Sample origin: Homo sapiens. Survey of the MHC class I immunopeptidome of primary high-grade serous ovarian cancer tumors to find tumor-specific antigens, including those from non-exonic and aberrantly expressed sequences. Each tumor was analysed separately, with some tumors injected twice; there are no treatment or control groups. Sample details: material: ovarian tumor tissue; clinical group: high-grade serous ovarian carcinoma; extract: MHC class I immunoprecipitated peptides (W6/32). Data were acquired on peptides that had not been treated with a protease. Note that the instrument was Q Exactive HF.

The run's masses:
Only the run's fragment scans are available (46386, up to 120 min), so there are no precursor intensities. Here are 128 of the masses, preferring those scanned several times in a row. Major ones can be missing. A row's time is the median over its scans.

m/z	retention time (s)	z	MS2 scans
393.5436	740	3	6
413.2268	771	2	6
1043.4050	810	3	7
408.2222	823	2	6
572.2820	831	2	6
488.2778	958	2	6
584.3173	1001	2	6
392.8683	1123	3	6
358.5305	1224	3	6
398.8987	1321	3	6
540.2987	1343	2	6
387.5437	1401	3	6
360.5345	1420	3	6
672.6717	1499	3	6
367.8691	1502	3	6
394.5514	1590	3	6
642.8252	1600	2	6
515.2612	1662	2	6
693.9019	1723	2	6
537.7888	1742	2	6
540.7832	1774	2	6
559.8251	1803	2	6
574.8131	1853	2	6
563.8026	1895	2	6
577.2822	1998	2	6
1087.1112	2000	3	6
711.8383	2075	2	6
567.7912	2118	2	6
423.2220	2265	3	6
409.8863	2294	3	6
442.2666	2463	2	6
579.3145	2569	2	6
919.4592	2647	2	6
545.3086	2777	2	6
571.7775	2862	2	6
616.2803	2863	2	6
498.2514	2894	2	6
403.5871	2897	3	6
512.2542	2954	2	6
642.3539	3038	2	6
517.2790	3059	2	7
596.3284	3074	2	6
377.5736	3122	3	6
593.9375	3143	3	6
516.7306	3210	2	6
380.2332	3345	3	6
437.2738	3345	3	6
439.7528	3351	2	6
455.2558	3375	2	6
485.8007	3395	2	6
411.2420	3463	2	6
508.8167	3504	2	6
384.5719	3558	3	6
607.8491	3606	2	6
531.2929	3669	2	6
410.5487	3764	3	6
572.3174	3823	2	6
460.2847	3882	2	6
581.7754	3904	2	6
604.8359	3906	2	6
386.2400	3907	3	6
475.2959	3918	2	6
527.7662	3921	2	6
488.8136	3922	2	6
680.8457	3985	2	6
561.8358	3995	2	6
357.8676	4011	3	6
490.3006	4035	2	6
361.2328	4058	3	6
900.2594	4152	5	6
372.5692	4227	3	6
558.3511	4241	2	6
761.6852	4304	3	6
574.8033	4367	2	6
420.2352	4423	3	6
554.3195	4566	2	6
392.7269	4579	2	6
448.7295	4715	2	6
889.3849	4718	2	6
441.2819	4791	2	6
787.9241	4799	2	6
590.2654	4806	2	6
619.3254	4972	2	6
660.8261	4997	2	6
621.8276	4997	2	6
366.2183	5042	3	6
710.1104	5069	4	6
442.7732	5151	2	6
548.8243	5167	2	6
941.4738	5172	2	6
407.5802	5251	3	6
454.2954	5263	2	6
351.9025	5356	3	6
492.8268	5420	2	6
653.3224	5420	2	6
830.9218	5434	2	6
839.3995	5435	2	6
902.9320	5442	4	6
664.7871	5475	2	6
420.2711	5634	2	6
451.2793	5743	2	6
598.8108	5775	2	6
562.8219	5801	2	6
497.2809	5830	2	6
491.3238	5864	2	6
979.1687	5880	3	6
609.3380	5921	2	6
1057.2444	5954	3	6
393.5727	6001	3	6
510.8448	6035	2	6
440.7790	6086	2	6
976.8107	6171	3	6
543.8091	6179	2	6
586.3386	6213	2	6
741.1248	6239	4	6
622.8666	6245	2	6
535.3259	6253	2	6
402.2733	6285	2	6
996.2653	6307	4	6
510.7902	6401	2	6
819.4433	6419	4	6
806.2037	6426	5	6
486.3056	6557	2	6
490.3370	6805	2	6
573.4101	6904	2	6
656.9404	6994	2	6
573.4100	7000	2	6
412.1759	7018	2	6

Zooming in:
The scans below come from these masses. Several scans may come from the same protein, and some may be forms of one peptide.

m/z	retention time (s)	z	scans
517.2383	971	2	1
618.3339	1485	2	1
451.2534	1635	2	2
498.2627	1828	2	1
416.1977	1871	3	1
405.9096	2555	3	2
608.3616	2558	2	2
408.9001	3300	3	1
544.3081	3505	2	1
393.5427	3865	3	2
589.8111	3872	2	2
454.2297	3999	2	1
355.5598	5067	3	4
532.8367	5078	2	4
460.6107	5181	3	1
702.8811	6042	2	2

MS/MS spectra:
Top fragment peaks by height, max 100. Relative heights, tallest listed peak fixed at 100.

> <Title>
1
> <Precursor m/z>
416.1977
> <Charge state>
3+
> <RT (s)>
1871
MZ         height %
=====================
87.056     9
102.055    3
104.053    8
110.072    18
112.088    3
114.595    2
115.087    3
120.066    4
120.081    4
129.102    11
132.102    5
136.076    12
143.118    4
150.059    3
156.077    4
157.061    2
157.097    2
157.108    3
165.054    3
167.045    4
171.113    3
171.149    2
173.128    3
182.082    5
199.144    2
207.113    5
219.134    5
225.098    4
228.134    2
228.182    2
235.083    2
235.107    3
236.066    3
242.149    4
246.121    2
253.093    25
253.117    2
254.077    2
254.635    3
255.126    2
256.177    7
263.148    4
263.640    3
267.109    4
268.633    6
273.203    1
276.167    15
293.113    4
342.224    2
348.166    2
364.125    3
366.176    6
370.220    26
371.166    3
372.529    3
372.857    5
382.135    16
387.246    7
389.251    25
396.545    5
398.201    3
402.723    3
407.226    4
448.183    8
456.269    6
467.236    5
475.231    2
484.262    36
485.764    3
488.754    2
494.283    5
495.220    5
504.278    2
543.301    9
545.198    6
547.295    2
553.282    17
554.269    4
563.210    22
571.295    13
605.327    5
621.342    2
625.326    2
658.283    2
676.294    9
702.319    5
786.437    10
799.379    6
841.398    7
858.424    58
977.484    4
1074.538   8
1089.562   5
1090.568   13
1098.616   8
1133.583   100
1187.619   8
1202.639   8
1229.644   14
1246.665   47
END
Matched peaks:
87.056	imm(N)
102.055	imm(E)
110.072	imm(H)
112.088	imm(R-NH3)
120.081	b2-NH3++
136.076	imm(Y)
182.082	y1
228.182	a2
256.177	b2
293.113	y2-H2O
342.224	a3
364.125	DHE-H2O internal
366.176	LDH internal
370.220	b3
382.135	DHE internal
448.183	y3
456.269	a4
467.236	b4-NH3
484.262	b4
495.220	LDHE internal
543.301	a5
545.198	y4-H2O
553.282	b5-H2O
554.269	b5-NH3
563.210	y4
571.295	b5
658.283	y5-H2O
676.294	y5
Peptide: RVNNSLDHEY, probability 0.99

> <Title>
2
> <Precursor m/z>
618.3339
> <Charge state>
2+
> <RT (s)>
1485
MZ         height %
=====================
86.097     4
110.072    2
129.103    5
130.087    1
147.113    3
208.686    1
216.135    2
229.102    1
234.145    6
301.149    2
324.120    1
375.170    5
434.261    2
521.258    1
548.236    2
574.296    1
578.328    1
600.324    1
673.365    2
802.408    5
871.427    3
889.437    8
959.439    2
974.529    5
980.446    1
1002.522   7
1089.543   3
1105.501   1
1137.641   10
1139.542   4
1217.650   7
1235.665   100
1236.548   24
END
Matched peaks:
86.097	imm(L/I)
129.103	y1-H2O
130.087	y1-NH3
147.113	y1
216.135	y2-H2O
234.145	y2
434.261	y4
574.296	b5
673.365	b6
802.408	b7
871.427	b8-H2O
889.437	b8
974.529	a9
1002.522	b9
1235.665	precursor
Peptide: RTQSTVESLSK, probability 0.99

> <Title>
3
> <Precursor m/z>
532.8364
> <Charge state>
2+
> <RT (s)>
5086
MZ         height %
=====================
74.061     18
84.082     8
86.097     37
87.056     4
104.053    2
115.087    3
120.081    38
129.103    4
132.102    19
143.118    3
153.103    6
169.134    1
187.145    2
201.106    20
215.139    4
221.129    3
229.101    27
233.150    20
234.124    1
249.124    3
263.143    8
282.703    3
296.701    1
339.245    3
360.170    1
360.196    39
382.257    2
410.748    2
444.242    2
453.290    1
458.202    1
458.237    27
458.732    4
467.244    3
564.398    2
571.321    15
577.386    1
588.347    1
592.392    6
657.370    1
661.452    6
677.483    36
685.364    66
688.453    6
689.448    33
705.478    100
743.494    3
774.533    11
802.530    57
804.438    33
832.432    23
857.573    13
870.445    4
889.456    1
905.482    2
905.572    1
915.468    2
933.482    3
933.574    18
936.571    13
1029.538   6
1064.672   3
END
Matched peaks:
84.082	imm(K-NH3)
86.097	imm(L/I)
104.053	imm(M)
132.102	y1
263.143	y2
296.701	b5++
360.196	y3
382.257	b3
564.398	a5
577.386	PRPII internal
592.392	b5
677.483	a6
688.453	b6-NH3
705.478	b6
774.533	a7
802.530	b7
905.572	a8
933.574	b8
936.571	y8
1064.672	precursor
Peptide: KPRPIIPML, probability 0.99

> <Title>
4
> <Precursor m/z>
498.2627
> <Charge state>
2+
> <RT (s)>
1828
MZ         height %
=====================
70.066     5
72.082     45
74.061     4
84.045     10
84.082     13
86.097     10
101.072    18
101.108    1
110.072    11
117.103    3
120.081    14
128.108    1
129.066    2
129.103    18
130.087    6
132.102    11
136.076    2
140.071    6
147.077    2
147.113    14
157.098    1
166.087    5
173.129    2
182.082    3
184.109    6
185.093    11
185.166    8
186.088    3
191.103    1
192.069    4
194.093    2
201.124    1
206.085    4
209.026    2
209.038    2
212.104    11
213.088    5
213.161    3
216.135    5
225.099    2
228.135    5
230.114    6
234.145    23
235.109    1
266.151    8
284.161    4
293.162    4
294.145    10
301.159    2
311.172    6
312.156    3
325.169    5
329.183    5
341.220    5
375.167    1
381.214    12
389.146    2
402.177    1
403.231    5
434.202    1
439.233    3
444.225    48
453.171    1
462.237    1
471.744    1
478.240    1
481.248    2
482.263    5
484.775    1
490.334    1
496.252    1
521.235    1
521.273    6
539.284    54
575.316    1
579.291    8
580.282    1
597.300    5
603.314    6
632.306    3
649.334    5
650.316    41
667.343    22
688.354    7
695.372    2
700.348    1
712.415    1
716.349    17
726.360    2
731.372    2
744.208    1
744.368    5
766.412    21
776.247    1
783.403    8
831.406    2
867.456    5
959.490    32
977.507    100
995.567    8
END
Matched peaks:
72.082	imm(V)
74.061	imm(T)
84.045	imm(Q-NH3)
84.082	imm(K-NH3)
101.072	a1
101.108	imm(K)
120.081	imm(F)
129.103	y1-H2O
130.087	y1-NH3
147.113	y1
173.129	TV-CO internal
186.088	QG internal
201.124	TV internal
212.104	b2-H2O
213.088	b2-NH3
216.135	y2-H2O
228.135	VQ internal
230.114	b2
234.145	y2
235.109	FS internal
311.172	b3-H2O
312.156	b3-NH3
325.169	y6-H2O++
329.183	b3
381.214	y3
434.202	QGTF internal
439.233	b4-H2O
482.263	y4
496.252	b5-H2O
521.273	y5-H2O
539.284	y5
597.300	b6-H2O
649.334	y6-H2O
650.316	y6-NH3
667.343	y6
744.368	b7-H2O
766.412	y7
831.406	b8-H2O
867.456	y8
Peptide: QTVQGTFSK, probability 0.99

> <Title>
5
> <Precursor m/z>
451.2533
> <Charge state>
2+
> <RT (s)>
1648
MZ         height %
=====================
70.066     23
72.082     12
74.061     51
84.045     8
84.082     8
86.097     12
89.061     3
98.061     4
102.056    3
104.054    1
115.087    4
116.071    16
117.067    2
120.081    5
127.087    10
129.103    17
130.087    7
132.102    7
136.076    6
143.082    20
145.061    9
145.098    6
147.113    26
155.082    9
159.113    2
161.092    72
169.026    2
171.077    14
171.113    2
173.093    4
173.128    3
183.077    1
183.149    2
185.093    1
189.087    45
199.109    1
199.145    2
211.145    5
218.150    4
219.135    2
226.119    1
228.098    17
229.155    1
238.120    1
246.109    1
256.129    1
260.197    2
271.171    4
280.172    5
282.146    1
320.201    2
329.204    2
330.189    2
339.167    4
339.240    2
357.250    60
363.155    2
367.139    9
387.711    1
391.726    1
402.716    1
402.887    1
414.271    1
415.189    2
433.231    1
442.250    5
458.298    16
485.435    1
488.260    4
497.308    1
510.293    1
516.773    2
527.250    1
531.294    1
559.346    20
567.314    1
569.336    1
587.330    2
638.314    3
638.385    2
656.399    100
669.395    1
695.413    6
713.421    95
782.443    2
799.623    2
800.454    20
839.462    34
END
Matched peaks:
70.066	imm(P)
74.061	a1
84.082	imm(K-NH3)
86.097	imm(L/I)
117.067	SG-CO internal
127.087	GP-CO internal
129.103	y1-H2O
130.087	y1-NH3
145.061	SG internal
147.113	y1
155.082	GP internal
161.092	a2
171.077	b2-H2O
171.113	PT-CO internal
183.149	PL-CO internal
189.087	b2
199.109	PT internal
211.145	PL internal
228.098	b3-H2O
238.120	GPT-H2O internal
246.109	b3
256.129	GPT internal
260.197	y2
271.171	y5-H2O++
339.240	y3-H2O
357.250	y3
391.726	y8-H2O++
442.250	precursor-H2O++
458.298	y4
510.293	PTTPL internal
527.250	b6-H2O
559.346	y5
638.385	y6-H2O
656.399	y6
695.413	y7-H2O
713.421	y7
782.443	y8-H2O
800.454	y8
Peptide: TSGPTTPLK, probability 0.99

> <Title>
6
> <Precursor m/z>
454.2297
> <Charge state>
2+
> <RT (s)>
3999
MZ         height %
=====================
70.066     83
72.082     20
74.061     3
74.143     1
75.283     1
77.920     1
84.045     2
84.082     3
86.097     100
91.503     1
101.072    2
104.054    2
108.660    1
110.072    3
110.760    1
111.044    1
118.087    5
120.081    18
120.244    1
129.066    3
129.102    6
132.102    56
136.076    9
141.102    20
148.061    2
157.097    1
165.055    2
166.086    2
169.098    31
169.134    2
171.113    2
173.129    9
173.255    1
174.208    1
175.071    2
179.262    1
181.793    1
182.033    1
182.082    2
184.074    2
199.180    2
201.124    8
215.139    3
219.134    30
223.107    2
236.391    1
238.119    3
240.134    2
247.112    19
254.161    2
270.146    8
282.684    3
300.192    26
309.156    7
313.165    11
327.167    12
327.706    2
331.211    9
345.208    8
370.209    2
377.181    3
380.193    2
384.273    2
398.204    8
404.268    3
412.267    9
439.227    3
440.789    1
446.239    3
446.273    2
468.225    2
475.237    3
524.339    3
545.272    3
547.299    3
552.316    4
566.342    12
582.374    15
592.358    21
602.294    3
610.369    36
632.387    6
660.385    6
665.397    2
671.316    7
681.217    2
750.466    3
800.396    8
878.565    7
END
Matched peaks:
70.066	imm(P)
86.097	imm(L/I)
120.081	imm(F)
132.102	y1
141.102	a2
169.098	b2
175.071	SS internal
201.124	y2-H2O
219.134	y2
240.134	b3
309.156	b4-H2O
327.167	b4
370.209	a5
377.181	ASAF internal
380.193	b5-H2O
398.204	b5
545.272	b6
602.294	b7
671.316	b8-H2O
Peptide: APASAFGSSL, probability 0.99

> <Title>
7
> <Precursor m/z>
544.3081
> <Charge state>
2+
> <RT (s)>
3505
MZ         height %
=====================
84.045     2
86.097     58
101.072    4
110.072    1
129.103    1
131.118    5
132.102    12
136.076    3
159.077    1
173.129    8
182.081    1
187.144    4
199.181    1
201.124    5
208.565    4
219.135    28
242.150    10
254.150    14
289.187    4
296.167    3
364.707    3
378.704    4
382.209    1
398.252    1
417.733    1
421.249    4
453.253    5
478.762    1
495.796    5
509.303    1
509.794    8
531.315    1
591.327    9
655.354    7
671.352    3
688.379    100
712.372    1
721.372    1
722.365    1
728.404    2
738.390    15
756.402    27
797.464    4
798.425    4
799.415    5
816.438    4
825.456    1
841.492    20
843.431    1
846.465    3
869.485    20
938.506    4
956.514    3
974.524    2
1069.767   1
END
Matched peaks:
84.045	imm(E-H2O)
86.097	imm(L/I)
101.072	imm(Q)
132.102	y1
201.124	y2-H2O
219.135	y2
242.150	b2
378.704	b6++
398.252	b3
478.762	b8++
655.354	b5
728.404	a6
738.390	b6-H2O
756.402	b6
841.492	a7
846.465	y7
869.485	b7
938.506	b8-H2O
956.514	b8
974.524	y8
Peptide: IQRQETISL, probability 0.99

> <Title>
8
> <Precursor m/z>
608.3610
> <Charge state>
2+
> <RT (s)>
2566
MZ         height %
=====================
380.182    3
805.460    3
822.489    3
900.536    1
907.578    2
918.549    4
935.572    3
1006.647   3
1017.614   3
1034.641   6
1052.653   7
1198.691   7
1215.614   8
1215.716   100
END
Matched peaks:
805.460	b6-NH3
822.489	b6
907.578	a7
918.549	b7-NH3
935.572	b7
1006.647	a8
1017.614	b8-NH3
1034.641	b8
1215.716	precursor
Peptide: RMRHLKIVY, probability 0.90

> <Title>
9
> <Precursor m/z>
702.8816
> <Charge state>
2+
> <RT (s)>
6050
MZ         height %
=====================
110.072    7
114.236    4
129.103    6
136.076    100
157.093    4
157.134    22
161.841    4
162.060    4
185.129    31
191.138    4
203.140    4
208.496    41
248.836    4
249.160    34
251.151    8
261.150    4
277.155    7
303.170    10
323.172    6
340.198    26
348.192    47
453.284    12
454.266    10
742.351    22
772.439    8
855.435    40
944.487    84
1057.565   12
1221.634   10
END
Matched peaks:
110.072	imm(H)
136.076	imm(Y)
157.134	a2
185.129	b2
203.140	y2
249.160	LY-CO internal
251.151	IH internal
277.155	LY internal
340.198	y3
348.192	b3
453.284	y4
772.439	y7
944.487	y9
1057.565	y10
Peptide: ALYIGDGYVIHLA, probability 0.99

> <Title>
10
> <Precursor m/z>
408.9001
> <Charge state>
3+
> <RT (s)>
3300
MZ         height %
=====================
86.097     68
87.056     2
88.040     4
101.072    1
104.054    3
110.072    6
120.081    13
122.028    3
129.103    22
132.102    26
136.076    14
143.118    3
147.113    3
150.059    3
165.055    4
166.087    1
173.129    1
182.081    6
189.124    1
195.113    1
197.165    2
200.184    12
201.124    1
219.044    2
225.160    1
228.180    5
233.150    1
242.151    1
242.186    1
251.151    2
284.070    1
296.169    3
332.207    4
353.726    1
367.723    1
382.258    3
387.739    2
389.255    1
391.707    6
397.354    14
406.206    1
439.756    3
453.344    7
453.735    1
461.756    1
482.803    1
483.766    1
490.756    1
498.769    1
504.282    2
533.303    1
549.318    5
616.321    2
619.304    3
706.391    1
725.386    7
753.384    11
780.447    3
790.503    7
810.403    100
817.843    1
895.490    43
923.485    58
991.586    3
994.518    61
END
Matched peaks:
86.097	imm(L/I)
101.072	imm(Q)
110.072	imm(H)
132.102	y1
136.076	imm(Y)
242.151	GIA internal
453.735	b8-NH3++
616.321	b5
725.386	a6
753.384	b6
810.403	b7
895.490	a8
923.485	b8
994.518	b9
Peptide: APRYQHGIAVI, probability 0.99

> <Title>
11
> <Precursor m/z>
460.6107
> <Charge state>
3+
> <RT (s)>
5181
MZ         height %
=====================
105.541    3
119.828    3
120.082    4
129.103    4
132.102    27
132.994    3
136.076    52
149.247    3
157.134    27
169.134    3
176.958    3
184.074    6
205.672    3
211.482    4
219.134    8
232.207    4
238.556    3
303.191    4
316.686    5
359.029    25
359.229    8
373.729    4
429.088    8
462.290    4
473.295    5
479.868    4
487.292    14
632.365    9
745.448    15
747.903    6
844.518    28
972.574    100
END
Matched peaks:
132.102	y1
136.076	imm(Y)
316.686	b5++
632.365	b5
745.448	b6
844.518	b7
972.574	b8
Peptide: LPRQHLVQLYL, probability 0.99

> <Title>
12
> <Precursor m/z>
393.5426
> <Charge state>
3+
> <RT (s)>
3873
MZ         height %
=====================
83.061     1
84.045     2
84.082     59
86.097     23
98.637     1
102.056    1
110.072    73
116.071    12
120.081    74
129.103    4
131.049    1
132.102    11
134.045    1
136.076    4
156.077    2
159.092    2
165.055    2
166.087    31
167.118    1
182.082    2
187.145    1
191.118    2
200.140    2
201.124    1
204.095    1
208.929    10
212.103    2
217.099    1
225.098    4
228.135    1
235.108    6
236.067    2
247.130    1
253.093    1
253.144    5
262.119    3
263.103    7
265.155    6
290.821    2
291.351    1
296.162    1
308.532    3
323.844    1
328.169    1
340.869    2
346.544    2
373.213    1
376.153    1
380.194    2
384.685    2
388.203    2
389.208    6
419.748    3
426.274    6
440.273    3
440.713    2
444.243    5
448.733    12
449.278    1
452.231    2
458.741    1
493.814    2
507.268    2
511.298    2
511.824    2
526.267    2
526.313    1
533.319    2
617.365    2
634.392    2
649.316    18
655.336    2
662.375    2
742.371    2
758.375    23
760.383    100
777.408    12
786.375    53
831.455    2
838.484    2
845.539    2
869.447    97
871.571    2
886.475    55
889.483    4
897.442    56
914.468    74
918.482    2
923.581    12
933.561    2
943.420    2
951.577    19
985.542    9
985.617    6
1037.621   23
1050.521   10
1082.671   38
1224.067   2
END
Matched peaks:
84.082	imm(K-NH3)
110.072	imm(H)
120.081	imm(F)
166.087	y1
225.098	DH-CO internal
253.093	DH internal
265.155	y2
389.208	b6++
448.733	b7-H2O++
507.268	b8++
662.375	b5
760.383	b6-NH3
777.408	b6
886.475	a7
897.442	b7-NH3
914.468	b7
1050.521	y8
Peptide: KMRFVDHVF, probability 0.95

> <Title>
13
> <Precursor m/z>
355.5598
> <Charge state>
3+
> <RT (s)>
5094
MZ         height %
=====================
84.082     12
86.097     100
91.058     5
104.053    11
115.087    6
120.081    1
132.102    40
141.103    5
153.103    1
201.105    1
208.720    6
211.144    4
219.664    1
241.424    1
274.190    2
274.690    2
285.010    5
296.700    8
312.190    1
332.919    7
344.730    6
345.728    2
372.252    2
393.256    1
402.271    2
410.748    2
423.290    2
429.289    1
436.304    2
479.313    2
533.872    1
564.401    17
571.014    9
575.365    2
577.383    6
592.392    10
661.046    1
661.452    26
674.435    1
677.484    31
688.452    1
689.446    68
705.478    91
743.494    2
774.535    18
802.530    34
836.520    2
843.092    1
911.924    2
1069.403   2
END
The same neutral mass as scan 3, at another charge and at about the same time. Shared peaks include that scan's b5, b5++, b6, b7 and y1.
Matched peaks:
84.082	imm(K-NH3)
86.097	imm(L/I)
104.053	imm(M)
132.102	y1
211.144	PI internal
296.700	b5++
344.730	b6-NH3++
393.256	b7-NH3++
479.313	b4
564.401	a5
575.365	b5-NH3
577.383	PRPII internal
592.392	b5
674.435	PRPIIP internal
677.484	a6
688.452	b6-NH3
705.478	b6
774.535	a7
802.530	b7
Peptide: KPRPIIPML, probability 0.99

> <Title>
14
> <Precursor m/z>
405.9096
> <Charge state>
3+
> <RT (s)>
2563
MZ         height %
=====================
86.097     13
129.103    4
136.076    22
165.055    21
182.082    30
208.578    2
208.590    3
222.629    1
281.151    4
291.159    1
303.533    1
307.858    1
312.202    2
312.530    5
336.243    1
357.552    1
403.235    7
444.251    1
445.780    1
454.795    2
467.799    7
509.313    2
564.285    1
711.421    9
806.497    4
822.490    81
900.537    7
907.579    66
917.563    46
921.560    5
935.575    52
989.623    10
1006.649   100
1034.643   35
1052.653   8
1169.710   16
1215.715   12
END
Same neutral mass as scan 8, at another charge and at about the same time. Recurring here: scan 8's b6, b7 and b8.
Matched peaks:
86.097	imm(L/I)
136.076	imm(Y)
182.082	y1
222.629	b3++
281.151	y2
291.159	b4++
403.235	b6-NH3++
444.251	b3
509.313	b8-NH3++
564.285	b4-NH3
822.490	b6
907.579	a7
917.563	b7-H2O
935.575	b7
1006.649	a8
1034.643	b8
1215.715	precursor
Peptide: RMRHLKIVY, probability 0.99

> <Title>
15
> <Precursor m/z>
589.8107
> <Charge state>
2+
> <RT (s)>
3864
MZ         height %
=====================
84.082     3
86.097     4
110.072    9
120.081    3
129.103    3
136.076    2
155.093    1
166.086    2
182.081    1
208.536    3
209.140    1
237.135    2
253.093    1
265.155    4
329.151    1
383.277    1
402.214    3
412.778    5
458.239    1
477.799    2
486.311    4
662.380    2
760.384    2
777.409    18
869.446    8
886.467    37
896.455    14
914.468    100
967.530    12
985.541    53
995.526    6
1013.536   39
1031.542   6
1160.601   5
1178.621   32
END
The same neutral mass as scan 12, at another charge and at about the same time. Recurring here: scan 12's b5, b6, b7, y1 and y2.
Matched peaks:
84.082	imm(K-NH3)
110.072	imm(H)
120.081	imm(F)
166.086	y1
209.140	HV-CO internal
237.135	HV internal
253.093	DH internal
265.155	y2
402.214	y3
662.380	b5
760.384	b6-NH3
777.409	b6
886.467	a7
896.455	b7-H2O
914.468	b7
985.541	a8
995.526	b8-H2O
1013.536	b8
1178.621	precursor
Peptide: KMRFVDHVF, probability 0.99

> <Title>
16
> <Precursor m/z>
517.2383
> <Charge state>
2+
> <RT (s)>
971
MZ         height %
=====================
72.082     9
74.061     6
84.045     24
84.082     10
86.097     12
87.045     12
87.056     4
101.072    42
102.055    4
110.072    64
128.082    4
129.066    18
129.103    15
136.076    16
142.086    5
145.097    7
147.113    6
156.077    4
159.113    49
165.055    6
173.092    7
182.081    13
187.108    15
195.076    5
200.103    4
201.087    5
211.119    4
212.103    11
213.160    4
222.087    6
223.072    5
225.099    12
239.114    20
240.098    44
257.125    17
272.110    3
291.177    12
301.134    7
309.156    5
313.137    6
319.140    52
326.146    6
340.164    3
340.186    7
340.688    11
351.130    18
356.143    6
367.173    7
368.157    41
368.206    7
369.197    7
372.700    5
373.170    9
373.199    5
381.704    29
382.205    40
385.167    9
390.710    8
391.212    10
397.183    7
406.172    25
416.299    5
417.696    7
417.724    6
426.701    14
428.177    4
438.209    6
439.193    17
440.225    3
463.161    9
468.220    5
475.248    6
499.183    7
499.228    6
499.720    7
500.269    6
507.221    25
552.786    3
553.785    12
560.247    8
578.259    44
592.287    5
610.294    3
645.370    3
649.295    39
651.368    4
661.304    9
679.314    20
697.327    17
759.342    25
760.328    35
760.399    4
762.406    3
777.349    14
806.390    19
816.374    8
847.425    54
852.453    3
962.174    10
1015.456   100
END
Matched peaks:
74.061	imm(T)
84.045	imm(Q-NH3)
101.072	a1
110.072	imm(H)
136.076	imm(Y)
145.097	AT-CO internal
173.092	AT internal
182.081	y1
200.103	QA internal
225.099	SH internal
239.114	b2-H2O
240.098	b2-NH3
257.125	b2
319.140	y2
326.146	TSH internal
367.173	b3-H2O
368.157	b3-NH3
397.183	ATSH internal
406.172	y3
417.696	b8-H2O++
426.701	b8++
438.209	b4-H2O
439.193	b4-NH3
507.221	y4
560.247	y5-H2O
578.259	y5
610.294	b6-H2O
649.295	y6
697.327	b7-H2O
759.342	y7-H2O
760.328	y7-NH3
777.349	y7
Peptide: QQQAATSHY, probability 0.99

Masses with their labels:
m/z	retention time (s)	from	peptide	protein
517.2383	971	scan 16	QQQAATSHY	SS18L1
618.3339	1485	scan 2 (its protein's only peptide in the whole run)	RTQSTVESLSK	GK3 (or a close relative) (rests on one peptide)
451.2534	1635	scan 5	TSGPTTPLK	C6orf132
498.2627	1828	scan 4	QTVQGTFSK	C6orf132
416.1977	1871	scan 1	RVNNSLDHEY	PLAAT4
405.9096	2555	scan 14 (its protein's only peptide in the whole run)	RMRHLKIVY	RPL37 (rests on one peptide)
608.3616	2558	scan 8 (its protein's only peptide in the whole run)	RMRHLKIVY	RPL37 (rests on one peptide)
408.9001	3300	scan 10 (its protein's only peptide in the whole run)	APRYQHGIAVI	KLHL9 (or a close relative) (rests on one peptide)
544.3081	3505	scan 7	IQRQETISL	MX1
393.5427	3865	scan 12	KMRFVDHVF	RPN1
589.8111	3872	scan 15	KMRFVDHVF	RPN1
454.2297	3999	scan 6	APASAFGSSL	PPP1R13L
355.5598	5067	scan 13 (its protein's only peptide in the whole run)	KPRPIIPML	KDM4B (rests on one peptide)
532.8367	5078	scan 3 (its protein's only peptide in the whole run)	KPRPIIPML	KDM4B (rests on one peptide)
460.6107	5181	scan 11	LPRQHLVQLYL	RNF145
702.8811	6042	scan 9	ALYIGDGYVIHLA	PLAAT4

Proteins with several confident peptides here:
- Scans 1 and 9: 2 peptides of Phospholipase A and acyltransferase 4 (PLAAT4, Q9UL19). These scans cover residues 25-37 and 75-84 of its 164 residues.
- Scans 4 and 5: 2 peptides of Uncharacterized protein C6orf132 (C6orf132, Q5T0Z8). These scans cover residues 5-13 and 676-684 of its 1188 residues.